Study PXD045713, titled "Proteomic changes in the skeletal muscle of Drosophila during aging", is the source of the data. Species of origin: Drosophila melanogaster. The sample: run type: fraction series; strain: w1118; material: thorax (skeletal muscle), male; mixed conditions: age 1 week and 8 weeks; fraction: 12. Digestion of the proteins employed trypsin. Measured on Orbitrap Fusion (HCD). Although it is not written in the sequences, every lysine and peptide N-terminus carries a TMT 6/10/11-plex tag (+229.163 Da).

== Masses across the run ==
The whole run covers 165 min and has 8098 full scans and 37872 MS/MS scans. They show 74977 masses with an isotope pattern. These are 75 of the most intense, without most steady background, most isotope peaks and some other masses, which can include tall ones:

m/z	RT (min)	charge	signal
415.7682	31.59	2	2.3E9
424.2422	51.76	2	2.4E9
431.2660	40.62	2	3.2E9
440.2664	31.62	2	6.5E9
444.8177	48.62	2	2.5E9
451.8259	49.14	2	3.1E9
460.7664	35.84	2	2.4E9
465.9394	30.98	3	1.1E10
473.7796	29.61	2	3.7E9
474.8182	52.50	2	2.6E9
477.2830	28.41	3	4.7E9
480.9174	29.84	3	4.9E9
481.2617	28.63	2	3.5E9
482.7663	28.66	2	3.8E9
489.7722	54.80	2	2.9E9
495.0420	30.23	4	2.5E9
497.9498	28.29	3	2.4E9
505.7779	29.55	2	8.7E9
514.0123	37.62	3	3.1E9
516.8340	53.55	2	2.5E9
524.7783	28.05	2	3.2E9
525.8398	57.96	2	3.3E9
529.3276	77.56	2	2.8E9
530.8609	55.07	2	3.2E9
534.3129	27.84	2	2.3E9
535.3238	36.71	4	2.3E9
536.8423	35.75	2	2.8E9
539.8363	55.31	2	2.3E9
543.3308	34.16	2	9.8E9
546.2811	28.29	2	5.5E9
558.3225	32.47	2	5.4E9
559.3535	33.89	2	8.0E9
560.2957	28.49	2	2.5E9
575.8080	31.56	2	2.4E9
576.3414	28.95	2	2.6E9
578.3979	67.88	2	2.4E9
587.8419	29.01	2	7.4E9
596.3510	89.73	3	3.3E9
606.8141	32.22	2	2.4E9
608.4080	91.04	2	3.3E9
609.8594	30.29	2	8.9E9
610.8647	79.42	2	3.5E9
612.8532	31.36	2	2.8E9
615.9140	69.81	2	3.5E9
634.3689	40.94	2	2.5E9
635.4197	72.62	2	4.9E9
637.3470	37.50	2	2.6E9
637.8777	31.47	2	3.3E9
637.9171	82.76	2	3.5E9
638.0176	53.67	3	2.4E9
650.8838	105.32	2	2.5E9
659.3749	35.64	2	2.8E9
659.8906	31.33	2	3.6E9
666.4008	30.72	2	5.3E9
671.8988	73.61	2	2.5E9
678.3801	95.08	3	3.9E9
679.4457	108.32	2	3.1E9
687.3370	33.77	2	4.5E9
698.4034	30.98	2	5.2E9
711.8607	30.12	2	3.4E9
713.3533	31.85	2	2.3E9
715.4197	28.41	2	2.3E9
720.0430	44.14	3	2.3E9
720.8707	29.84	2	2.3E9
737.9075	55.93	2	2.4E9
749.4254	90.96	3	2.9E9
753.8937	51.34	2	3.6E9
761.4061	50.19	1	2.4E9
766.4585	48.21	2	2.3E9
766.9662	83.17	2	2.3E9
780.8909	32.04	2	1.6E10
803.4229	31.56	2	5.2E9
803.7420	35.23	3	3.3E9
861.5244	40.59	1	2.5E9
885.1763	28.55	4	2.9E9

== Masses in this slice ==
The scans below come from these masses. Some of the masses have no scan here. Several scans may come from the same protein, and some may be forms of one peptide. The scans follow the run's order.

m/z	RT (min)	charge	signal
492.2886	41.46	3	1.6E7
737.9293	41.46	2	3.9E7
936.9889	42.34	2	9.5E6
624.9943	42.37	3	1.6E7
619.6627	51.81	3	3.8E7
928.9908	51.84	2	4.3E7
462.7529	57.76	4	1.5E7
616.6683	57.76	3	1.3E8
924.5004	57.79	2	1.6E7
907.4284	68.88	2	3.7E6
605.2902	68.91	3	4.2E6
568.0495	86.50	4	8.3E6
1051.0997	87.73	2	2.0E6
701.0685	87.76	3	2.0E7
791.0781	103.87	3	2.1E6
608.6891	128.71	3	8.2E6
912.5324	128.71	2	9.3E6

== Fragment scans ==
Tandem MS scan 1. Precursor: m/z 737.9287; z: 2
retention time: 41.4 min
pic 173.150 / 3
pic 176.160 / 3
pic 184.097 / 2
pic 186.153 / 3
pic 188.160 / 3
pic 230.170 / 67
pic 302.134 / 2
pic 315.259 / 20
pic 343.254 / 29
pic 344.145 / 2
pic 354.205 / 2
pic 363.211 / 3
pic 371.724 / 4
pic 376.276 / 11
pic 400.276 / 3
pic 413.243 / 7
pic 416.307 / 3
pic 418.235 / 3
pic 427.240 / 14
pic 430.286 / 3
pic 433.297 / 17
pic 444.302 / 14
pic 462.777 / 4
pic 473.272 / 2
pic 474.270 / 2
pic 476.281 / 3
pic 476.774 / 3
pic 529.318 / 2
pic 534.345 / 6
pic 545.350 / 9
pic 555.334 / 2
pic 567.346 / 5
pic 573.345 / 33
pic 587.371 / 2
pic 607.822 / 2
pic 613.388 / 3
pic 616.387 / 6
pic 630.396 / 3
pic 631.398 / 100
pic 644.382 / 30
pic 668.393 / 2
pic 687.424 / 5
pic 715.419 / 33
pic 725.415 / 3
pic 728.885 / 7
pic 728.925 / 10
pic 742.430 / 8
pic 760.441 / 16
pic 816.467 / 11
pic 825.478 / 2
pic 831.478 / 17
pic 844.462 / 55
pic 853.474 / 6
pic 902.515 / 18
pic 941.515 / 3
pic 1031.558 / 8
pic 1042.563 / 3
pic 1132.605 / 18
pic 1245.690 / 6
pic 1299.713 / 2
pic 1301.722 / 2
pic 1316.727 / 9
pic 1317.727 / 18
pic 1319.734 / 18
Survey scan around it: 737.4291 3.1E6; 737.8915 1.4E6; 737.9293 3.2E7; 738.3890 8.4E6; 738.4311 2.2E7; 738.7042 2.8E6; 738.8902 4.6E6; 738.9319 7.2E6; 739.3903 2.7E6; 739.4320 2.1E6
Assignments:
| m/z | ion |
|---|---|
| 376.276 | y1+ +K |
| 433.297 | y2+ +G |
| 534.345 | y3+ +T |
| 631.398 | y4+ +P |
| 760.441 | y5+ +E |
| 831.478 | y6+ +A |
| 902.515 | y7+ +A |
| 1031.558 | y8+ +E |
| 1132.605 | y9+ +T |
| 343.254 | b1+ +L |
| 444.302 | b2+ +T |
| 573.345 | b3+ +E |
| 644.382 | b4+ +A |
| 715.419 | b5+ +A |
| 844.462 | b6+ +E |
| 941.515 | b7+ +P |
| 1042.563 | b8+ +T |
| 613.388 | y4-H2O+ |
| 742.430 | y5-H2O+ |
| 555.334 | b3-H2O+ |
| 315.259 | a1+ |
| 416.307 | a2+ |
| 545.350 | a3+ |
| 616.387 | a4+ |
| 687.424 | a5+ |
| 816.467 | a6+ |
| 728.925 | precursor-H2O++ |
| 302.134 | int. TEA |
| 230.170 | whole tag |
Peptide call: LTEAAEPTGK
Certainty: very high
From: protein kinase C (Pkcdelta, Q9VYN1)

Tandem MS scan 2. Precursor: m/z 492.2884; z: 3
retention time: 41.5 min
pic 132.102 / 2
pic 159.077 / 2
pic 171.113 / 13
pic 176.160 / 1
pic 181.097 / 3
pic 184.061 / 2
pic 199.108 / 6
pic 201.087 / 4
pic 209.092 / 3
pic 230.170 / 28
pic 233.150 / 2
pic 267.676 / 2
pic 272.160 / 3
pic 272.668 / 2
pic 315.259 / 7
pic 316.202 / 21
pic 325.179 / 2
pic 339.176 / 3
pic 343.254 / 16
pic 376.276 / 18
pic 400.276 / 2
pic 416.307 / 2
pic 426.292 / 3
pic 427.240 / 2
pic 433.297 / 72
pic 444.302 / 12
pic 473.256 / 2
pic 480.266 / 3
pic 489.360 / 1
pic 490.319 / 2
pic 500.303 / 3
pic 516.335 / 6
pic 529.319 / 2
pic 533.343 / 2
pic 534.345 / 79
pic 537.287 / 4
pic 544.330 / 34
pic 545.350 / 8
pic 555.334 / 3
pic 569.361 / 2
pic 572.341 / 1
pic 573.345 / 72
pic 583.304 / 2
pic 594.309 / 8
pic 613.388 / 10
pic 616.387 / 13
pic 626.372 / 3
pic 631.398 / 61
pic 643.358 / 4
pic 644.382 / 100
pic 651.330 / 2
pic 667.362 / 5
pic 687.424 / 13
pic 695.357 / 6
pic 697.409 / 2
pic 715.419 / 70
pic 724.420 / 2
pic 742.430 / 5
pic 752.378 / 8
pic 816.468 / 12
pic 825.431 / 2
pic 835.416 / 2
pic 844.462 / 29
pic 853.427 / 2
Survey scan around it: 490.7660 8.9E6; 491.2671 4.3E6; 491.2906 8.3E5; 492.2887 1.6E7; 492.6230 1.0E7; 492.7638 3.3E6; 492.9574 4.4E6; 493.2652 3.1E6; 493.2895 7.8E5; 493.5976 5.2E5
The same neutral mass as scan 1, in a different charge state and at about the same time. Shared peaks include that scan's b3+, b4+, b5+, b6+, y1+, y2+, y3+ and y4+.
Assignments:
| m/z | ion |
|---|---|
| 376.276 | y1+ +K |
| 433.297 | y2+ +G |
| 534.345 | y3+ +T |
| 267.676 | y3++ |
| 631.398 | y4+ +P |
| 316.202 | y4++ |
| 343.254 | b1+ +L |
| 444.302 | b2+ +T |
| 573.345 | b3+ +E |
| 644.382 | b4+ +A |
| 715.419 | b5+ +A |
| 844.462 | b6+ +E |
| 516.335 | y3-H2O+ |
| 613.388 | y4-H2O+ |
| 742.430 | y5-H2O+ |
| 426.292 | b2-H2O+ |
| 555.334 | b3-H2O+ |
| 626.372 | b4-H2O+ |
| 697.409 | b5-H2O+ |
| 315.259 | a1+ |
| 416.307 | a2+ |
| 545.350 | a3+ |
| 616.387 | a4+ |
| 687.424 | a5+ |
| 816.468 | a6+ |
| 159.077 | int. TG |
| 171.113 | int. PT-CO |
| 181.097 | int. PT-H2O |
| 199.108 | int. PT |
| 201.087 | int. EA |
| 230.170 | whole tag |
Peptide call: LTEAAEPTGK
Certainty: very high
From: protein kinase C (Pkcdelta, Q9VYN1)

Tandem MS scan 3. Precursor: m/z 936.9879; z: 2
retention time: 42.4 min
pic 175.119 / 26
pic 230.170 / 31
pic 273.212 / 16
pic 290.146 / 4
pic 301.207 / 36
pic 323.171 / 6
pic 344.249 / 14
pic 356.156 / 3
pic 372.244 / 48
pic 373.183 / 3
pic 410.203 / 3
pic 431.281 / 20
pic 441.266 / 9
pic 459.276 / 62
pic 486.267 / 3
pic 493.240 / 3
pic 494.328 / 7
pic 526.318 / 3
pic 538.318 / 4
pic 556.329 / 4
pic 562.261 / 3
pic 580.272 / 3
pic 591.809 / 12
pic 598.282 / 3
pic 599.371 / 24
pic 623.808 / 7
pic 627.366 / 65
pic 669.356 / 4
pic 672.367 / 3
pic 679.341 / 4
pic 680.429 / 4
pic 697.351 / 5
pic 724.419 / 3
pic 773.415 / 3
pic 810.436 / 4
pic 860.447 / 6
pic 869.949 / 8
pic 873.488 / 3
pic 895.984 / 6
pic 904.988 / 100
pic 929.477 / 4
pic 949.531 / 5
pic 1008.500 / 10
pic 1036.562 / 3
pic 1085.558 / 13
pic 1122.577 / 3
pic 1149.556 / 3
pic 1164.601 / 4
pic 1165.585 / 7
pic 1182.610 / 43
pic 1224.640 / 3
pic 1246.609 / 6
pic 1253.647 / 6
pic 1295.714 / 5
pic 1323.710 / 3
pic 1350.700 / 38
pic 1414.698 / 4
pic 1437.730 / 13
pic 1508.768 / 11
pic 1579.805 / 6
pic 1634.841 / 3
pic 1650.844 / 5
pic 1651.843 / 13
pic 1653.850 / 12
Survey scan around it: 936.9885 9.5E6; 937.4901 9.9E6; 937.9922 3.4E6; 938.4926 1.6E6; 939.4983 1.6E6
Assignments:
| m/z | ion |
|---|---|
| 175.119 | y1+ +R |
| 290.146 | y2+ +D |
| 1149.556 | y10+ |
| 1246.609 | y11+ +P |
| 623.808 | y11++ |
| 1414.698 | y13+ +PA |
| 301.207 | b1+ +A |
| 372.244 | b2+ +A |
| 459.276 | b3+ +S |
| 556.329 | b4+ +P |
| 627.366 | b5+ +A |
| 724.419 | b6+ +P |
| 949.531 | b8+ +PQ |
| 1036.562 | b9+ +S |
| 1224.640 | b11+ +TS |
| 1323.710 | b12+ +V |
| 373.183 | y3-CH4SO+ |
| 486.267 | y4-CH4SO+ |
| 672.367 | y6-CH4SO+ |
| 773.415 | y7-CH4SO+ |
| 860.447 | y8-CH4SO+ |
| 1085.558 | y10-CH4SO+ |
| 1182.610 | y11-CH4SO+ |
| 591.809 | y11-CH4SO++ |
| 1253.647 | y12-CH4SO+ |
| 1350.700 | y13-CH4SO+ |
| 1437.730 | y14-CH4SO+ |
| 1508.768 | y15-CH4SO+ |
| 441.266 | b3-H2O+ |
| 538.318 | b4-H2O+ |
| 273.212 | a1+ |
| 344.249 | a2+ |
| 431.281 | a3+ |
| 599.371 | a5+ |
| 1295.714 | a12+ |
| 904.988 | precursor-CH4SO++ |
| 323.171 | int. PPQ |
| 410.203 | int. PPQS |
| 598.282 | int. PPQSTS |
| 230.170 | whole tag |
Peptide call: AASPAPPQSTSVLM[Oxidation]DR
Certainty: very high
From: EG:152A3.3 protein (EG:152A3.3, O46052)

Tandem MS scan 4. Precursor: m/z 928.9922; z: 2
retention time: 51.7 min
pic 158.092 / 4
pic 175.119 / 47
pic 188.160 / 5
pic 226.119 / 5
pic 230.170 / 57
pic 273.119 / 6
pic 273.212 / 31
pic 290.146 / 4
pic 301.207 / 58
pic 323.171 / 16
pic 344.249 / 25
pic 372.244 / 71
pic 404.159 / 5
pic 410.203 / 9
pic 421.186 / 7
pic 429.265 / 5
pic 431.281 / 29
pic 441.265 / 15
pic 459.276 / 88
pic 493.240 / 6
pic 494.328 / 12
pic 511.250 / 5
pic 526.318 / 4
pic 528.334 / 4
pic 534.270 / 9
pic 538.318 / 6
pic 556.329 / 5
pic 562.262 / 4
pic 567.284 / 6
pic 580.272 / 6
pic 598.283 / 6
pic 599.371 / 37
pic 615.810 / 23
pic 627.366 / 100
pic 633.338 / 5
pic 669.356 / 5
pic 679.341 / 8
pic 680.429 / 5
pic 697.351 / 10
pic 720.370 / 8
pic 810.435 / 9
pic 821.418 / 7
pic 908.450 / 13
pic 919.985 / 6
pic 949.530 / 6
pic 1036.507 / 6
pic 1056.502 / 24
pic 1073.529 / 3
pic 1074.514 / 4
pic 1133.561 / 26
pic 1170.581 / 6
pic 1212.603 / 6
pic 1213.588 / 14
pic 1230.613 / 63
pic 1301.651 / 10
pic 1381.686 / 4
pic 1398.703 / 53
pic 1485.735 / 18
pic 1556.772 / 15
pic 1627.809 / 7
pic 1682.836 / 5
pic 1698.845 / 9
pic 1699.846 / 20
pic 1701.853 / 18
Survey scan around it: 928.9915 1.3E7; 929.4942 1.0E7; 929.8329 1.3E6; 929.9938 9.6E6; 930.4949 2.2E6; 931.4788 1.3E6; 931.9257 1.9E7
Relative to scan 3, the neutral mass is about 15.99 Da lighter. The peaks in common include scan 3's b1+, b2+, b3+, b4+, b5+, b8+, y1+ and y2+. Moved by the same mass, divided by the ion's charge: scan 3's y10+ to 1133.561, y11+ to 1230.613, y11++ to 615.810, y13+ to 1398.703.
Assignments:
| m/z | ion |
|---|---|
| 175.119 | y1+ +R |
| 290.146 | y2+ +D |
| 421.186 | y3+ +M |
| 534.270 | y4+ +L |
| 633.338 | y5+ +V |
| 720.370 | y6+ +S |
| 821.418 | y7+ +T |
| 908.450 | y8+ +S |
| 1036.507 | y9+ +Q |
| 1133.561 | y10+ +P |
| 567.284 | y10++ |
| 1230.613 | y11+ +P |
| 615.810 | y11++ |
| 1301.651 | y12+ +A |
| 1398.703 | y13+ +P |
| 1485.735 | y14+ +S |
| 1556.772 | y15+ +A |
| 301.207 | b1+ +A |
| 372.244 | b2+ +A |
| 459.276 | b3+ +S |
| 556.329 | b4+ +P |
| 627.366 | b5+ +A |
| 949.530 | b8+ +PPQ |
| 158.092 | y1-NH3+ |
| 273.119 | y2-NH3+ |
| 404.159 | y3-NH3+ |
| 1212.603 | y11-H2O+ |
| 1213.588 | y11-NH3+ |
| 1381.686 | y13-NH3+ |
| 441.265 | b3-H2O+ |
| 538.318 | b4-H2O+ |
| 273.212 | a1+ |
| 344.249 | a2+ |
| 431.281 | a3+ |
| 528.334 | a4+ |
| 599.371 | a5+ |
| 919.985 | precursor-H2O++ |
| 226.119 | int. PQ |
| 323.171 | int. PPQ |
| 410.203 | int. PPQS |
| 511.250 | int. PPQST |
| 598.283 | int. PPQSTS |
| 230.170 | whole tag |
Peptide call: AASPAPPQSTSVLMDR
Certainty: very high
From: EG:152A3.3 protein (EG:152A3.3, O46052)

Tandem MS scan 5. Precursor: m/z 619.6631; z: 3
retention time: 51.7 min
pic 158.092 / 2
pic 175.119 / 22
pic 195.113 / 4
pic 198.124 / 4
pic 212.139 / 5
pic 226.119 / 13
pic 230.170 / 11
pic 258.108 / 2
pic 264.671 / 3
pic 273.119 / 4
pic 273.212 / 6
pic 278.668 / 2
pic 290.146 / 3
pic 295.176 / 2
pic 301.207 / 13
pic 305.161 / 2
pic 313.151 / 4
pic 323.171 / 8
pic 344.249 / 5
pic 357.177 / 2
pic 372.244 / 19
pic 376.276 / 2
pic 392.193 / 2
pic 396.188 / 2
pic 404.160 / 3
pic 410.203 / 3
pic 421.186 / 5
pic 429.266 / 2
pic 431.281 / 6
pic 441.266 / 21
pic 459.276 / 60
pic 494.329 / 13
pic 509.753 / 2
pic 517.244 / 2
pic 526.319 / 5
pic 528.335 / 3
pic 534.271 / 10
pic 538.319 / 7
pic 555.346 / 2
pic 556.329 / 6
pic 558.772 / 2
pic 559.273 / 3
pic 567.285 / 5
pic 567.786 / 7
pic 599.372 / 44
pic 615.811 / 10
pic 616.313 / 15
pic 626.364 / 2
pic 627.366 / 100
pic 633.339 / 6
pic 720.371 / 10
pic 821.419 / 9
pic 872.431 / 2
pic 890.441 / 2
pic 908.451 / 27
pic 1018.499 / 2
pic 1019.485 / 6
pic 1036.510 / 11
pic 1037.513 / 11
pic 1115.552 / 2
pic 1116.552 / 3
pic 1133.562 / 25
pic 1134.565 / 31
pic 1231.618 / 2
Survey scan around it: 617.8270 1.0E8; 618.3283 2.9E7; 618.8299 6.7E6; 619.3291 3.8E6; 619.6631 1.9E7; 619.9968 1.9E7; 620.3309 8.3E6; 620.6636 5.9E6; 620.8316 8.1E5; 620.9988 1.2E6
The same neutral mass as scan 4, at another charge and at about the same time. The peaks in common include that scan's y5+, y6+, y7+, y8+, y9+, y10+, y10++ and y11++.
Assignments:
| m/z | ion |
|---|---|
| 175.119 | y1+ +R |
| 290.146 | y2+ +D |
| 421.186 | y3+ +M |
| 534.271 | y4+ +L |
| 633.339 | y5+ +V |
| 720.371 | y6+ +S |
| 821.419 | y7+ +T |
| 908.451 | y8+ +S |
| 1036.510 | y9+ +Q |
| 1133.562 | y10+ +P |
| 567.285 | y10++ |
| 615.811 | y11++ +P |
| 301.207 | b1+ +A |
| 372.244 | b2+ +A |
| 459.276 | b3+ +S |
| 556.329 | b4+ +P |
| 627.366 | b5+ +A |
| 158.092 | y1-NH3+ |
| 273.119 | y2-NH3+ |
| 404.160 | y3-NH3+ |
| 517.244 | y4-NH3+ |
| 616.313 | y5-NH3+ |
| 890.441 | y8-H2O+ |
| 1018.499 | y9-H2O+ |
| 1019.485 | y9-NH3+ |
| 509.753 | y9-H2O++ |
| 1115.552 | y10-H2O+ |
| 558.772 | y10-NH3++ |
| 441.266 | b3-H2O+ |
| 538.319 | b4-H2O+ |
| 273.212 | a1+ |
| 344.249 | a2+ |
| 431.281 | a3+ |
| 528.335 | a4+ |
| 599.372 | a5+ |
| 195.113 | int. PP |
| 198.124 | int. PQ-CO |
| 226.119 | int. PQ |
| 313.151 | int. PQS |
| 323.171 | int. PPQ |
| 410.203 | int. PPQS |
| 230.170 | whole tag |
| 559.273 | y10-NH3++ 13C |
| 567.786 | y10++ 13C |
| 1037.513 | y9+ 13C |
| 1116.552 | y10-H2O+ 13C |
| 1134.565 | y10+ 13C |
Peptide call: AASPAPPQSTSVLMDR
Certainty: very high
From: EG:152A3.3 protein (EG:152A3.3, O46052)

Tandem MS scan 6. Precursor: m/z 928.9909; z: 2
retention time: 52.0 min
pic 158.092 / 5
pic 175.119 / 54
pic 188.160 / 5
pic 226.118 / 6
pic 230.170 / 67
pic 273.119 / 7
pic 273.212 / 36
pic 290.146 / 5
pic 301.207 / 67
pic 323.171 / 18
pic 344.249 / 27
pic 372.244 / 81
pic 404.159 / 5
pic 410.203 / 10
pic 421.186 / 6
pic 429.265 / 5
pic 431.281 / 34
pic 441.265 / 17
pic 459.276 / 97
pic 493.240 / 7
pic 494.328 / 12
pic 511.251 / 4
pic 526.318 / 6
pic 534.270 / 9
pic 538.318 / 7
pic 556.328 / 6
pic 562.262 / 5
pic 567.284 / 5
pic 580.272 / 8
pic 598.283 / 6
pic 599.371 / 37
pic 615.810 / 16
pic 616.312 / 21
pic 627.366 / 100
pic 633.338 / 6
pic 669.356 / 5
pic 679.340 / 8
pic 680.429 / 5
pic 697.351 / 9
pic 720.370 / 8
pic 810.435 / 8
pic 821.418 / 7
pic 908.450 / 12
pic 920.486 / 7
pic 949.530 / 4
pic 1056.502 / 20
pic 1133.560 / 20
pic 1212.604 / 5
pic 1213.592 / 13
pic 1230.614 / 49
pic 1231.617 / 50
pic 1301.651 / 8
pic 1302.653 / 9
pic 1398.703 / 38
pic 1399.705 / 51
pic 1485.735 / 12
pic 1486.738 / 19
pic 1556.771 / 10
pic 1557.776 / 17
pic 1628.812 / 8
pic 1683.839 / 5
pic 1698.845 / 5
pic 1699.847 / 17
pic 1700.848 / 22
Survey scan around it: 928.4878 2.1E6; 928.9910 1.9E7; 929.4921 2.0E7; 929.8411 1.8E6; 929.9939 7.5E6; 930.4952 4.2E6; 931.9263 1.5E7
The same neutral mass as scan 5, in a different charge state and at about the same time. Recurring here: that scan's y4+, y5+, y6+, y7+, y8+, y10+, y10++ and y11++.
Assignments:
| m/z | ion |
|---|---|
| 175.119 | y1+ +R |
| 290.146 | y2+ +D |
| 421.186 | y3+ +M |
| 534.270 | y4+ +L |
| 633.338 | y5+ +V |
| 720.370 | y6+ +S |
| 821.418 | y7+ +T |
| 908.450 | y8+ +S |
| 1133.560 | y10+ +PQ |
| 567.284 | y10++ |
| 1230.614 | y11+ +P |
| 615.810 | y11++ |
| 1301.651 | y12+ +A |
| 1398.703 | y13+ +P |
| 1485.735 | y14+ +S |
| 1556.771 | y15+ +A |
| 301.207 | b1+ +A |
| 372.244 | b2+ +A |
| 459.276 | b3+ +S |
| 556.328 | b4+ +P |
| 627.366 | b5+ +A |
| 949.530 | b8+ +PPQ |
| 158.092 | y1-NH3+ |
| 273.119 | y2-NH3+ |
| 404.159 | y3-NH3+ |
| 616.312 | y5-NH3+ |
| 1212.604 | y11-H2O+ |
| 1213.592 | y11-NH3+ |
| 441.265 | b3-H2O+ |
| 538.318 | b4-H2O+ |
| 273.212 | a1+ |
| 344.249 | a2+ |
| 431.281 | a3+ |
| 599.371 | a5+ |
| 226.118 | int. PQ |
| 323.171 | int. PPQ |
| 410.203 | int. PPQS |
| 511.251 | int. PPQST |
| 598.283 | int. PPQSTS |
| 230.170 | whole tag |
| 1231.617 | y11+ 13C |
| 1302.653 | y12+ 13C |
| 1399.705 | y13+ 13C |
| 1486.738 | y14+ 13C |
| 1557.776 | y15+ 13C |
Peptide call: AASPAPPQSTSVLMDR
Certainty: very high
From: EG:152A3.3 protein (EG:152A3.3, O46052)

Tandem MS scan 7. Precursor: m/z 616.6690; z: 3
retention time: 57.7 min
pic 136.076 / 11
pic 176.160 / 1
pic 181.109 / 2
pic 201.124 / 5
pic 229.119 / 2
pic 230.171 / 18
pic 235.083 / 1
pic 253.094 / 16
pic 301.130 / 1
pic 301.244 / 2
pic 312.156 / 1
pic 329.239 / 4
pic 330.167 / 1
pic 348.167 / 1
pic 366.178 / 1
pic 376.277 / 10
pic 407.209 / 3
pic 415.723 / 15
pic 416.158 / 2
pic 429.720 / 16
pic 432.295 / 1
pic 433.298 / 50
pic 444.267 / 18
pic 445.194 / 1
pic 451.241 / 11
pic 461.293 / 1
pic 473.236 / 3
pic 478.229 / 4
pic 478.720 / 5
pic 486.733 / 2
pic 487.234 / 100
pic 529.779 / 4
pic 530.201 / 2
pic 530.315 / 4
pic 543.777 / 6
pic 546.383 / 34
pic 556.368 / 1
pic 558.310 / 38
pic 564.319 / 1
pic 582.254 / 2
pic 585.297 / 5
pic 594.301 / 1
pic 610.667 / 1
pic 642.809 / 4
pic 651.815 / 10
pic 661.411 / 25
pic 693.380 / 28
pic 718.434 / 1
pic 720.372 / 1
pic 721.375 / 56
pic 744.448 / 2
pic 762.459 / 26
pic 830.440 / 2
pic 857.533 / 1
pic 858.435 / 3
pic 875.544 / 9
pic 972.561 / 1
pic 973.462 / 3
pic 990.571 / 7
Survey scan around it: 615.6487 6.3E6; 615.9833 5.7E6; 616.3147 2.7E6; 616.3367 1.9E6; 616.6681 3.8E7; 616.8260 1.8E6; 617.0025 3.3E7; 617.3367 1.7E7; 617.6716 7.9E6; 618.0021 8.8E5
Assignments:
| m/z | ion |
|---|---|
| 376.277 | y1+ +K |
| 433.298 | y2+ +G |
| 546.383 | y3+ +I |
| 661.411 | y4+ +D |
| 762.459 | y5+ +T |
| 875.544 | y6+ +L |
| 990.571 | y7+ +D |
| 564.319 | y8++ +H |
| 329.239 | b1+ +V |
| 444.267 | b2+ +D |
| 558.310 | b3+ +N |
| 721.375 | b4+ +Y |
| 858.435 | b5+ +H |
| 429.720 | b5++ |
| 973.462 | b6+ +D |
| 487.234 | b6++ |
| 543.777 | b7++ +L |
| 594.301 | b8++ +T |
| 651.815 | b9++ +D |
| 744.448 | y5-H2O+ |
| 857.533 | y6-H2O+ |
| 972.561 | y7-H2O+ |
| 478.229 | b6-H2O++ |
| 478.720 | b6-NH3++ |
| 585.297 | b8-H2O++ |
| 642.809 | b9-H2O++ |
| 301.244 | a1+ |
| 530.315 | a3+ |
| 693.380 | a4+ |
| 830.440 | a5+ |
| 610.667 | precursor-H2O+++ |
| 201.124 | int. DL-CO |
| 229.119 | int. DL |
| 253.094 | int. HD |
| 301.130 | int. YH |
| 312.156 | int. DLT-H2O |
| 330.167 | int. DLT |
| 366.178 | int. HDL |
| 416.158 | int. YHD |
| 445.194 | int. DLTD |
| 530.201 | int. DNYH |
| 136.076 | immonium Y |
| 230.171 | whole tag |
Peptide call: VDNYHDLTDIGK
Certainty: very high
From: Zinc carboxypeptidase A 1 (Dmel\CG4408, Q9VCM8)

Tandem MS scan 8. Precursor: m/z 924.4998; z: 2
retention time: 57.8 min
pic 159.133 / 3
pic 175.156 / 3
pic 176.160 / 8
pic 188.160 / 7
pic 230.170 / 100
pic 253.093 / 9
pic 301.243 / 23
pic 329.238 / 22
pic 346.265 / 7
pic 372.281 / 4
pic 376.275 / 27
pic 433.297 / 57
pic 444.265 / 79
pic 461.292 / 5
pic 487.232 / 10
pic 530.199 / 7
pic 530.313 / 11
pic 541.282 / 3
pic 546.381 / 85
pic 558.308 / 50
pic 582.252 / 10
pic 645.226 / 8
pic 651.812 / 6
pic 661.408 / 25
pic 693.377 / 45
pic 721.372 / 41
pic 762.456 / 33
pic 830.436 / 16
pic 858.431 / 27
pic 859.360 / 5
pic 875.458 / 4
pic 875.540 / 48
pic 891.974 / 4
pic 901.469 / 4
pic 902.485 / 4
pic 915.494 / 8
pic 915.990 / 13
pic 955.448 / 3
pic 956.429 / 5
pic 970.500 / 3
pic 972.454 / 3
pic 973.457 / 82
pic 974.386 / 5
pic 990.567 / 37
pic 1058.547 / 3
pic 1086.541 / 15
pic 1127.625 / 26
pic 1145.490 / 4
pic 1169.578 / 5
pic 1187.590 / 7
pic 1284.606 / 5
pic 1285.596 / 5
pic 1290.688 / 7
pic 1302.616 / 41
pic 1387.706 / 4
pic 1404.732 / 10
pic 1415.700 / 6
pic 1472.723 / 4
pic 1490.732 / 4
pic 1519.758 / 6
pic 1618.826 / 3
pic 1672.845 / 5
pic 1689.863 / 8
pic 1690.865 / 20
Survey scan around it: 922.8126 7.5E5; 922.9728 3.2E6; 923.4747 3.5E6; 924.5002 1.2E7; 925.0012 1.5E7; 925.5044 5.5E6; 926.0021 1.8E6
Same neutral mass as scan 7, at another charge and at about the same time. The peaks in common include that scan's b9++, y1+, y2+, y3+, y4+, y5+, y6+ and y7+.
Assignments:
| m/z | ion |
|---|---|
| 376.275 | y1+ +K |
| 433.297 | y2+ +G |
| 546.381 | y3+ +I |
| 661.408 | y4+ +D |
| 762.456 | y5+ +T |
| 875.540 | y6+ +L |
| 990.567 | y7+ +D |
| 1127.625 | y8+ +H |
| 1290.688 | y9+ +Y |
| 1404.732 | y10+ +N |
| 1519.758 | y11+ +D |
| 329.238 | b1+ +V |
| 444.265 | b2+ +D |
| 558.308 | b3+ +N |
| 721.372 | b4+ +Y |
| 858.431 | b5+ +H |
| 973.457 | b6+ +D |
| 487.232 | b6++ |
| 1086.541 | b7+ +L |
| 1187.590 | b8+ +T |
| 1302.616 | b9+ +D |
| 651.812 | b9++ |
| 1415.700 | b10+ +I |
| 1472.723 | b11+ +G |
| 1387.706 | y10-NH3+ |
| 541.282 | b3-NH3+ |
| 955.448 | b6-H2O+ |
| 956.429 | b6-NH3+ |
| 1169.578 | b8-H2O+ |
| 1284.606 | b9-H2O+ |
| 1285.596 | b9-NH3+ |
| 301.243 | a1+ |
| 530.313 | a3+ |
| 693.377 | a4+ |
| 830.436 | a5+ |
| 1058.547 | a7+ |
| 915.494 | precursor-H2O++ |
| 915.990 | precursor-NH3++ |
| 253.093 | int. HD |
| 530.199 | int. DNYH |
| 230.170 | whole tag |
Peptide call: VDNYHDLTDIGK
Certainty: very high
From: Zinc carboxypeptidase A 1 (Dmel\CG4408, Q9VCM8)

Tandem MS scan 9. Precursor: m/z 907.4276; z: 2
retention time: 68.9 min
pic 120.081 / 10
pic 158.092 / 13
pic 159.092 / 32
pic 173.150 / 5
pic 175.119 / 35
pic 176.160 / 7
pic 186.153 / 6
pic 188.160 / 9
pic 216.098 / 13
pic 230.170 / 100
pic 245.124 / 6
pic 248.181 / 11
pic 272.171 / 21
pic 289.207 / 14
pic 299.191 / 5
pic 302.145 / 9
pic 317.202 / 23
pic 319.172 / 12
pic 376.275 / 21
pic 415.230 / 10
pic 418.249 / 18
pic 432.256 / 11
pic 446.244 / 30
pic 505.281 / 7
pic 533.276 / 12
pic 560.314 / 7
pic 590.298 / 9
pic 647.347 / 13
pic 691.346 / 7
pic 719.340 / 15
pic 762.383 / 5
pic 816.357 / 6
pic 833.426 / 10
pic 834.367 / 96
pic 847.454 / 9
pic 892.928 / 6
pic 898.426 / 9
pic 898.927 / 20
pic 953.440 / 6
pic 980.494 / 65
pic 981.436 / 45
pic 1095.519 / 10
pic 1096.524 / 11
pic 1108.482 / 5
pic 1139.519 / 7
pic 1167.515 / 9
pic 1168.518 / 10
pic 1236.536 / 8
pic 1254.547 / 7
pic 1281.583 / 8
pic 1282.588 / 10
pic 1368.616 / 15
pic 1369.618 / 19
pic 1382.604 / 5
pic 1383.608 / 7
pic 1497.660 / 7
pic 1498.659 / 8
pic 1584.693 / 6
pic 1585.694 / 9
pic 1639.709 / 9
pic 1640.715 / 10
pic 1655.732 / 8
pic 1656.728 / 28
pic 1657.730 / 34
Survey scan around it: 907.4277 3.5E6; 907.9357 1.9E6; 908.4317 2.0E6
Assignments:
| m/z | ion |
|---|---|
| 175.119 | y1+ +R |
| 319.172 | y3+ +GS |
| 432.256 | y4+ +I |
| 560.314 | y5+ +Q |
| 647.347 | y6+ +S |
| 833.426 | y7+ +W |
| 980.494 | y8+ +F |
| 1095.519 | y9+ +D |
| 1281.583 | y11+ +GE |
| 1368.616 | y12+ +S |
| 1497.660 | y13+ +E |
| 317.202 | b1+ +S |
| 446.244 | b2+ +E |
| 533.276 | b3+ +S |
| 590.298 | b4+ +G |
| 719.340 | b5+ +E |
| 834.367 | b6+ +D |
| 981.436 | b7+ +F |
| 1167.515 | b8+ +W |
| 1254.547 | b9+ +S |
| 1382.604 | b10+ +Q |
| 158.092 | y1-NH3+ |
| 245.124 | y2-NH3+ |
| 302.145 | y3-NH3+ |
| 415.230 | y4-NH3+ |
| 816.357 | b6-H2O+ |
| 1236.536 | b9-H2O+ |
| 289.207 | a1+ |
| 418.249 | a2+ |
| 505.281 | a3+ |
| 691.346 | a5+ |
| 953.440 | a7+ |
| 1139.519 | a8+ |
| 898.426 | precursor-H2O++ |
| 216.098 | int. SQ |
| 120.081 | immonium F |
| 159.092 | immonium W |
| 230.170 | whole tag |
| 1096.524 | y9+ 13C |
| 1168.518 | b8+ 13C |
| 1282.588 | y11+ 13C |
| 1369.618 | y12+ 13C |
| 1383.608 | b10+ 13C |
| 1498.659 | y13+ 13C |
Peptide call: SESGEDFWSQIGSR
Certainty: very high
From: protein kinase C (Pkcdelta, Q9VYN1)

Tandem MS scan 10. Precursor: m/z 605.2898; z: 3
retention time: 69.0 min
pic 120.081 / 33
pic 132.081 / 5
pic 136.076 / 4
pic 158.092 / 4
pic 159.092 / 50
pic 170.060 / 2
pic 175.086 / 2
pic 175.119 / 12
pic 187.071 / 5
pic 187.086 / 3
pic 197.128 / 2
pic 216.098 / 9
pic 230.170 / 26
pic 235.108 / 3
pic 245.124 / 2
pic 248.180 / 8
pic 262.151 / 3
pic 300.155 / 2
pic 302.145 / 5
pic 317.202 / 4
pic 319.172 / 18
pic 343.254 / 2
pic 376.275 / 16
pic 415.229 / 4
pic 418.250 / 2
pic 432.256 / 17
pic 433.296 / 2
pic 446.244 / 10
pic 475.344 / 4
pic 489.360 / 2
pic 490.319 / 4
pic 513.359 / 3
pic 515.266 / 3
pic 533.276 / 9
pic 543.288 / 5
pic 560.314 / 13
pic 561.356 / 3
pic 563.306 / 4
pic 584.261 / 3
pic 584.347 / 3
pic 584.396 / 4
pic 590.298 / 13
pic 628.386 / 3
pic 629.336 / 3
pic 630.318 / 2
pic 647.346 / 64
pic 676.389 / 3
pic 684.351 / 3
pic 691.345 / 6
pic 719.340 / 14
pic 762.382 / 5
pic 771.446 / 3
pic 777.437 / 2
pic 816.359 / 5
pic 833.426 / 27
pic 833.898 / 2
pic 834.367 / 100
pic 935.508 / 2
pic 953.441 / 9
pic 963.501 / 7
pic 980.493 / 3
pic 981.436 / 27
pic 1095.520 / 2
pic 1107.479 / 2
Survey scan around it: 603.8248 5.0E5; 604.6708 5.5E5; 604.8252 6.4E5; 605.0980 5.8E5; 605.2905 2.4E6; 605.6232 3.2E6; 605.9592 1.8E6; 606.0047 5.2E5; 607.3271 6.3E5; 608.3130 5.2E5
Same neutral mass as scan 9, in a different charge state and at about the same time. Shared peaks include that scan's y1+, y3+, y4+, y5+, y6+, y7+, y8+ and y9+.
Assignments:
| m/z | ion |
|---|---|
| 175.119 | y1+ +R |
| 262.151 | y2+ +S |
| 319.172 | y3+ +G |
| 432.256 | y4+ +I |
| 560.314 | y5+ +Q |
| 647.346 | y6+ +S |
| 833.426 | y7+ +W |
| 980.493 | y8+ +F |
| 1095.520 | y9+ +D |
| 317.202 | b1+ +S |
| 446.244 | b2+ +E |
| 533.276 | b3+ +S |
| 590.298 | b4+ +G |
| 719.340 | b5+ +E |
| 834.367 | b6+ +D |
| 981.436 | b7+ +F |
| 158.092 | y1-NH3+ |
| 245.124 | y2-NH3+ |
| 302.145 | y3-NH3+ |
| 415.229 | y4-NH3+ |
| 543.288 | y5-NH3+ |
| 629.336 | y6-H2O+ |
| 630.318 | y6-NH3+ |
| 515.266 | b3-H2O+ |
| 816.359 | b6-H2O+ |
| 418.250 | a2+ |
| 691.345 | a5+ |
| 953.441 | a7+ |
| 187.071 | int. GE |
| 216.098 | int. SQ |
| 120.081 | immonium F |
| 159.092 | immonium W |
| 230.170 | whole tag |
Peptide call: SESGEDFWSQIGSR
Certainty: very high
From: protein kinase C (Pkcdelta, Q9VYN1)

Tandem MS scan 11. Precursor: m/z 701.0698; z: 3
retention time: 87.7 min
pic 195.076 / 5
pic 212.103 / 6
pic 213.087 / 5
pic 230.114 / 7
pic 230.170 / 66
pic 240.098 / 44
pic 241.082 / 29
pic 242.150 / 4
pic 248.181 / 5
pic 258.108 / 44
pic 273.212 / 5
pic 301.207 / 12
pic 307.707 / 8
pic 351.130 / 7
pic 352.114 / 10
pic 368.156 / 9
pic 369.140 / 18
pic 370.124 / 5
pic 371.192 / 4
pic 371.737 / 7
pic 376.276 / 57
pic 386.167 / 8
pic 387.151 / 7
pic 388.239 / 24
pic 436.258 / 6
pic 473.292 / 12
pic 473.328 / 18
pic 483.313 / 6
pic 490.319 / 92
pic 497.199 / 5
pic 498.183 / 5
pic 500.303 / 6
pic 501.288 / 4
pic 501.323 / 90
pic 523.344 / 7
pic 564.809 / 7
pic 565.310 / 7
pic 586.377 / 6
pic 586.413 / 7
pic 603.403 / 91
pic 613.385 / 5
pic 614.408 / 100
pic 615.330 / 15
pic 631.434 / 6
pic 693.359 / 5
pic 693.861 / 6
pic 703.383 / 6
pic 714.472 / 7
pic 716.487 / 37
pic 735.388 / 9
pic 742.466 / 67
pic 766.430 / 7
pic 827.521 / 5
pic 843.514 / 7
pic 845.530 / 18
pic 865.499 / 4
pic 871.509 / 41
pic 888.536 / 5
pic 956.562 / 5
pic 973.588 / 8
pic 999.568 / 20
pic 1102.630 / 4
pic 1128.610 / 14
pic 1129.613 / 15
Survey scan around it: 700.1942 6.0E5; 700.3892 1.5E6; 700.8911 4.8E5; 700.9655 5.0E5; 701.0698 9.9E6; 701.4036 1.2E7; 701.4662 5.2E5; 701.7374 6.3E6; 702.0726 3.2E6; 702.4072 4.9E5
Assignments:
| m/z | ion |
|---|---|
| 376.276 | y1+ +K |
| 490.319 | y2+ +N |
| 603.403 | y3+ +L |
| 716.487 | y4+ +I |
| 845.530 | y5+ +E |
| 973.588 | y6+ +Q |
| 1102.630 | y7+ +E |
| 301.207 | b1+ +A |
| 388.239 | b2+ +S |
| 501.323 | b3+ +I |
| 614.408 | b4+ +I |
| 742.466 | b5+ +Q |
| 871.509 | b6+ +E |
| 999.568 | b7+ +Q |
| 1128.610 | b8+ +E |
| 473.292 | y2-NH3+ |
| 586.377 | y3-NH3+ |
| 827.521 | y5-H2O+ |
| 956.562 | y6-NH3+ |
| 735.388 | y10-H2O++ |
| 483.313 | b3-H2O+ |
| 273.212 | a1+ |
| 473.328 | a3+ |
| 586.413 | a4+ |
| 714.472 | a5+ |
| 843.514 | a6+ |
| 230.114 | int. QE-CO |
| 240.098 | int. QE-H2O |
| 242.150 | int. IQ |
| 258.108 | int. QE |
| 368.156 | int. QEQ-H2O |
| 369.140 | int. EQE-H2O |
| 371.192 | int. IQE |
| 386.167 | int. QEQ |
| 387.151 | int. EQE |
| 230.170 | whole tag |
| 1129.613 | b8+ 13C |
Peptide call: ASIIQEQEQEILNK
Certainty: very high
From: protein kinase C (Pkcdelta, Q9VYN1)

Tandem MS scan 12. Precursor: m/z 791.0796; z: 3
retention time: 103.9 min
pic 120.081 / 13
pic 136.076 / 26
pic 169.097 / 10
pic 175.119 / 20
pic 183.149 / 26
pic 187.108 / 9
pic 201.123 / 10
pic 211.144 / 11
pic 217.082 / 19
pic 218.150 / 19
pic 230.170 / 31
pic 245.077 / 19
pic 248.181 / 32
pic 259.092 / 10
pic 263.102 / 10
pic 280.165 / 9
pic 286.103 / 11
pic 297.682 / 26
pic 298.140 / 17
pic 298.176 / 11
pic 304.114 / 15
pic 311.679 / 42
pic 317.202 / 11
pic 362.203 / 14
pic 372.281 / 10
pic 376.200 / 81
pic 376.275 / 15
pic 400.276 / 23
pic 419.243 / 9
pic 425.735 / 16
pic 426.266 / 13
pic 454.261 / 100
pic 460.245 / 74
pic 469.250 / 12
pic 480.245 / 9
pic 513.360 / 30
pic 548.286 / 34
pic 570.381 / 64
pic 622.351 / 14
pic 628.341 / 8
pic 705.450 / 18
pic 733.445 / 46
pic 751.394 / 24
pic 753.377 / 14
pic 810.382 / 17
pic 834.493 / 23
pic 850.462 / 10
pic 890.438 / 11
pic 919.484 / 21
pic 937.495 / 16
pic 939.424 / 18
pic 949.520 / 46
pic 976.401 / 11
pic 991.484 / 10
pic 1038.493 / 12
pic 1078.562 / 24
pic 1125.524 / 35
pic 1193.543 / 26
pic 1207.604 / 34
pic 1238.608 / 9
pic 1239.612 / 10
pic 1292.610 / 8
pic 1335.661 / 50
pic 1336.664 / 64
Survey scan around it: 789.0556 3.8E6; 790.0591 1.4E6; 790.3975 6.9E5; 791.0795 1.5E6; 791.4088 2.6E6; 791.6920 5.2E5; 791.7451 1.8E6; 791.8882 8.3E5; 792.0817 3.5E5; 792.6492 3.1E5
Assignments:
| m/z | ion |
|---|---|
| 175.119 | y1+ +R |
| 419.243 | y3+ +MI |
| 548.286 | y4+ +E |
| 810.382 | y6+ +FD |
| 939.424 | y7+ +E |
| 1038.493 | y8+ +V |
| 1125.524 | y9+ +S |
| 1238.608 | y10+ +L |
| 1335.661 | y11+ +P |
| 317.202 | b1+ +S |
| 454.261 | b2+ +H |
| 622.351 | b4+ +PA |
| 311.679 | b4++ |
| 751.394 | b5+ +E |
| 376.200 | b5++ |
| 850.462 | b6+ +V |
| 425.735 | b6++ |
| 937.495 | b7+ +S |
| 469.250 | b7++ |
| 919.484 | b7-H2O+ |
| 460.245 | b7-H2O++ |
| 426.266 | a2+ |
| 169.097 | int. PA |
| 183.149 | int. PL-CO |
| 187.108 | int. VS |
| 201.123 | int. LS |
| 211.144 | int. PL |
| 217.082 | int. DE-CO |
| 245.077 | int. DE |
| 263.102 | int. FD |
| 280.165 | int. PLS-H2O |
| 298.140 | int. PAE |
| 298.176 | int. PLS |
| 120.081 | immonium F |
| 230.170 | whole tag |
| 1239.612 | y10+ 13C |
| 1336.664 | y11+ 13C |
Peptide call: SHPAEVSVPLSVEFDEMIR
Certainty: very high
From: Splicing factor 3A subunit 3 (noi, O46106)

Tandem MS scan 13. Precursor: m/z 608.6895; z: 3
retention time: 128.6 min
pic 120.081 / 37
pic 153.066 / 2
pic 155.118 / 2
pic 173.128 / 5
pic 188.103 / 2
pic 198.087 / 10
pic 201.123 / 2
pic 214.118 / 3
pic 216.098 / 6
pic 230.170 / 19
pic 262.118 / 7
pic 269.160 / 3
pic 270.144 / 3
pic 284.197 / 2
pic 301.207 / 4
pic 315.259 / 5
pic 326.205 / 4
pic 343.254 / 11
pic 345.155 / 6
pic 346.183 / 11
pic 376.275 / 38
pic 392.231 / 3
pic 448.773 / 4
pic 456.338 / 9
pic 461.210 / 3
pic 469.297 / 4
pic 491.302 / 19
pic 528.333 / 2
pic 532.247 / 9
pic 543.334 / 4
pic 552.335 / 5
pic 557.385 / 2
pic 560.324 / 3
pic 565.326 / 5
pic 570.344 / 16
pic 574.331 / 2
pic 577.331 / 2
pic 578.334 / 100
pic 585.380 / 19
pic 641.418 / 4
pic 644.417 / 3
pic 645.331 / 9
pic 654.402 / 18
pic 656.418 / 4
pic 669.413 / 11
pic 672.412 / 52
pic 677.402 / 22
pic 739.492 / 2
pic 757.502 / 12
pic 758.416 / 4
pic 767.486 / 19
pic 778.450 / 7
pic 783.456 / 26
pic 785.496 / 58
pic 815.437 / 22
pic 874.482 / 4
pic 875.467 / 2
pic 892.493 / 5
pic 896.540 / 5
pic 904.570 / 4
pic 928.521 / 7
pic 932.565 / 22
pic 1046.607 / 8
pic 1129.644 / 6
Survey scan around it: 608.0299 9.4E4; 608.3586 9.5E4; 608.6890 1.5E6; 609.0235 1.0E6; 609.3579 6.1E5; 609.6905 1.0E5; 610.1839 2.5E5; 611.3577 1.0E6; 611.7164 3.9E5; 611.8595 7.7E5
Assignments:
| m/z | ion |
|---|---|
| 376.275 | y1+ +K |
| 491.302 | y2+ +D |
| 578.334 | y3+ +S |
| 677.402 | y4+ +V |
| 778.450 | y5+ +T |
| 892.493 | y6+ +N |
| 343.254 | b1+ +I |
| 456.338 | b2+ +I |
| 585.380 | b3+ +E |
| 672.412 | b4+ +S |
| 785.496 | b5+ +L |
| 932.565 | b6+ +F |
| 1046.607 | b7+ +N |
| 560.324 | y3-H2O+ |
| 874.482 | y6-H2O+ |
| 875.467 | y6-NH3+ |
| 654.402 | b4-H2O+ |
| 767.486 | b5-H2O+ |
| 1129.644 | b8-H2O+ |
| 315.259 | a1+ |
| 557.385 | a3+ |
| 644.417 | a4+ |
| 757.502 | a5+ |
| 904.570 | a6+ |
| 173.128 | int. SL-CO |
| 188.103 | int. NT-CO |
| 198.087 | int. NT-H2O |
| 201.123 | int. SL |
| 216.098 | int. NT |
| 262.118 | int. FN |
| 120.081 | immonium F |
| 230.170 | whole tag |
Peptide call: IIESLFNTVSDK
Certainty: very high
From: UDP-glucose 6-dehydrogenase (sgl, O02373)

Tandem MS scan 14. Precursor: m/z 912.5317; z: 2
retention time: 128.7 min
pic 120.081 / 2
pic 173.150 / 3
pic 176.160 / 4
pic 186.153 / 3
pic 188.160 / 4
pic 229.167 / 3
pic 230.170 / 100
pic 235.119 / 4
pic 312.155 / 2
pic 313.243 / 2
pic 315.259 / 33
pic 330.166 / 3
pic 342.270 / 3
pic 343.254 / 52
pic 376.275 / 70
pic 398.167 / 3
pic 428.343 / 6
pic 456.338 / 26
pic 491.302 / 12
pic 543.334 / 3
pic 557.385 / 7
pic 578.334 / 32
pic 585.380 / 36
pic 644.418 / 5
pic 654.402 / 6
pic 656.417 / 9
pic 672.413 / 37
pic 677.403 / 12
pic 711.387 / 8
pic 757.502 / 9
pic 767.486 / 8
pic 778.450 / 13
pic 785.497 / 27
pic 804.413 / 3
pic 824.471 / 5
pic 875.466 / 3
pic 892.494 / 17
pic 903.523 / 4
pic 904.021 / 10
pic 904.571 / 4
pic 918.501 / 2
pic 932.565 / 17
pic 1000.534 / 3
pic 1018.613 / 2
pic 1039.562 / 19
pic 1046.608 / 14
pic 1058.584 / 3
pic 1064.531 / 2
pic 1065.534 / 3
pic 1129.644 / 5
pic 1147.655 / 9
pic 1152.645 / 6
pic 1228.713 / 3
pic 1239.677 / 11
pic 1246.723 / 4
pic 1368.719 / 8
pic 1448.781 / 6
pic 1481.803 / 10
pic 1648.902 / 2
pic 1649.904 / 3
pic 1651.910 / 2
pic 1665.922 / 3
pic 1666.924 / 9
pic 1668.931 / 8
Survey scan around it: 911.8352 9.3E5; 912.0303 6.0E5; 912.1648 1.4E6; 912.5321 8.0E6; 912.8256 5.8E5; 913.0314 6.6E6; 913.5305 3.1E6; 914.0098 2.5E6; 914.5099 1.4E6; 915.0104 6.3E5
Same neutral mass as scan 13, in a different charge state and at about the same time. Shared peaks include that scan's b6+, b7+, y1+, y2+, y3+, y4+, y5+ and y6+.
Assignments:
| m/z | ion |
|---|---|
| 376.275 | y1+ +K |
| 491.302 | y2+ +D |
| 578.334 | y3+ +S |
| 677.403 | y4+ +V |
| 778.450 | y5+ +T |
| 892.494 | y6+ +N |
| 1039.562 | y7+ +F |
| 1152.645 | y8+ +L |
| 1239.677 | y9+ +S |
| 1368.719 | y10+ +E |
| 1481.803 | y11+ +I |
| 343.254 | b1+ +I |
| 456.338 | b2+ +I |
| 585.380 | b3+ +E |
| 672.413 | b4+ +S |
| 785.497 | b5+ +L |
| 932.565 | b6+ +F |
| 1046.608 | b7+ +N |
| 1147.655 | b8+ +T |
| 1246.723 | b9+ +V |
| 1448.781 | b11+ +SD |
| 875.466 | y6-NH3+ |
| 654.402 | b4-H2O+ |
| 767.486 | b5-H2O+ |
| 1129.644 | b8-H2O+ |
| 1228.713 | b9-H2O+ |
| 315.259 | a1+ |
| 428.343 | a2+ |
| 557.385 | a3+ |
| 644.418 | a4+ |
| 757.502 | a5+ |
| 904.571 | a6+ |
| 1018.613 | a7+ |
| 903.523 | precursor-H2O++ |
| 904.021 | precursor-NH3++ |
| 312.155 | int. IES-H2O |
| 330.166 | int. IES |
| 120.081 | immonium F |
| 230.170 | whole tag |
Peptide call: IIESLFNTVSDK
Certainty: very high
From: UDP-glucose 6-dehydrogenase (sgl, O02373)
Looks chimeric with: IMNESLM[Oxidation]LVTALNPHIGYDK [z=3] - y4+ 711.387, b5+ 804.413, y5+ 824.471, y7+ 1058.584, b7+ 1064.531

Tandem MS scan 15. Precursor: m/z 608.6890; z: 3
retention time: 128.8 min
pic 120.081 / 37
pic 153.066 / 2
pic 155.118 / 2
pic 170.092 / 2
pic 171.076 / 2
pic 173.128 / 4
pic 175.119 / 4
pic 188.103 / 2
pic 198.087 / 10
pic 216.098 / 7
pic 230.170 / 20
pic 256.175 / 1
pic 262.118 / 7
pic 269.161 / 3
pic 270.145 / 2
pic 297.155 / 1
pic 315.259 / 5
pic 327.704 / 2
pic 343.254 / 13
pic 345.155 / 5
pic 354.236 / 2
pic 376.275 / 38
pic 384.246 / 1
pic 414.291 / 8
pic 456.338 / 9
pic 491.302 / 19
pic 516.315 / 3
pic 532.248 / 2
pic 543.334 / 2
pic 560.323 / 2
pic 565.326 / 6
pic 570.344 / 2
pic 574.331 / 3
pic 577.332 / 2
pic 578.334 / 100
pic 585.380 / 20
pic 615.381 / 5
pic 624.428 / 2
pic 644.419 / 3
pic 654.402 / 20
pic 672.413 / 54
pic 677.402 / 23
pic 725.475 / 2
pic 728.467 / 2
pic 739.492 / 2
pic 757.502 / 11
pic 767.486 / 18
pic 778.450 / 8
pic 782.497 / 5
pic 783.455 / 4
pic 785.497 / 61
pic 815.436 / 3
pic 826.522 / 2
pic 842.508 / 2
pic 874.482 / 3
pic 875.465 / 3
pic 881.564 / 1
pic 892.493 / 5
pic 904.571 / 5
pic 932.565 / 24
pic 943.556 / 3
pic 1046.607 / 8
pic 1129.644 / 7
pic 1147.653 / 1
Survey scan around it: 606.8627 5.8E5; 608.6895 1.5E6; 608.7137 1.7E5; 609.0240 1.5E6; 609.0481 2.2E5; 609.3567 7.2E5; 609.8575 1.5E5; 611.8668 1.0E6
The same precursor as scan 13 and at about the same time. Recurring here: that scan's b6+, b7+, y1+, y2+, y3+, y4+, y5+ and y6+.
Assignments:
| m/z | ion |
|---|---|
| 376.275 | y1+ +K |
| 491.302 | y2+ +D |
| 578.334 | y3+ +S |
| 677.402 | y4+ +V |
| 778.450 | y5+ +T |
| 892.493 | y6+ +N |
| 343.254 | b1+ +I |
| 456.338 | b2+ +I |
| 585.380 | b3+ +E |
| 672.413 | b4+ +S |
| 785.497 | b5+ +L |
| 932.565 | b6+ +F |
| 1046.607 | b7+ +N |
| 1147.653 | b8+ +T |
| 560.323 | y3-H2O+ |
| 874.482 | y6-H2O+ |
| 875.465 | y6-NH3+ |
| 654.402 | b4-H2O+ |
| 767.486 | b5-H2O+ |
| 1129.644 | b8-H2O+ |
| 315.259 | a1+ |
| 644.419 | a4+ |
| 757.502 | a5+ |
| 904.571 | a6+ |
| 188.103 | int. NT-CO |
| 198.087 | int. NT-H2O |
| 216.098 | int. NT |
| 262.118 | int. FN |
| 120.081 | immonium F |
| 230.170 | whole tag |
Peptide call: IIESLFNTVSDK
Certainty: very high
From: UDP-glucose 6-dehydrogenase (sgl, O02373)

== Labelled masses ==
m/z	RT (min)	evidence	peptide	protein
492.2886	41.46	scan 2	LTEAAEPTGK	Pkcdelta
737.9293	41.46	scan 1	LTEAAEPTGK	Pkcdelta
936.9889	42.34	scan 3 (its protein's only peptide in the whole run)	AASPAPPQSTSVLM[Oxidation]DR	EG:152A3.3 (rests on one peptide)
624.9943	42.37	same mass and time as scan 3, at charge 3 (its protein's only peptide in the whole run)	AASPAPPQSTSVLM[Oxidation]DR	EG:152A3.3 (rests on one peptide)
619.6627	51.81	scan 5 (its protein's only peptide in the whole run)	AASPAPPQSTSVLMDR	EG:152A3.3 (rests on one peptide)
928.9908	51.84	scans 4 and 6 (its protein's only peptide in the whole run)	AASPAPPQSTSVLMDR	EG:152A3.3 (rests on one peptide)
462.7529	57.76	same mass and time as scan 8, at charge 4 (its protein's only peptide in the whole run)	VDNYHDLTDIGK	Zinc carboxypeptidase A 1 (Q9VCM8) (rests on one peptide)
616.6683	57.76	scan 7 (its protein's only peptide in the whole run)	VDNYHDLTDIGK	Zinc carboxypeptidase A 1 (Q9VCM8) (rests on one peptide)
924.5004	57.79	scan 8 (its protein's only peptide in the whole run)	VDNYHDLTDIGK	Zinc carboxypeptidase A 1 (Q9VCM8) (rests on one peptide)
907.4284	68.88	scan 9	SESGEDFWSQIGSR	Pkcdelta
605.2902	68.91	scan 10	SESGEDFWSQIGSR	Pkcdelta
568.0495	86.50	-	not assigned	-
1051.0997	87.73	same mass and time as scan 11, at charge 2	ASIIQEQEQEILNK	Pkcdelta
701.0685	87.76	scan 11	ASIIQEQEQEILNK	Pkcdelta
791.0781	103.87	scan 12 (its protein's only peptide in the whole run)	SHPAEVSVPLSVEFDEMIR	noi (rests on one peptide)
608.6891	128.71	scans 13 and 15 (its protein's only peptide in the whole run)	IIESLFNTVSDK	sgl (rests on one peptide)
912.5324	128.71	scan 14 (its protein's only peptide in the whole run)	IIESLFNTVSDK	sgl (rests on one peptide)

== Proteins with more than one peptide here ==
- Scans 1, 2, 9, 10 and 11: 3 peptides of protein kinase C (Pkcdelta, Q9VYN1). These scans cover residues 387-400, 611-624 and 1110-1119 of its 1894 residues.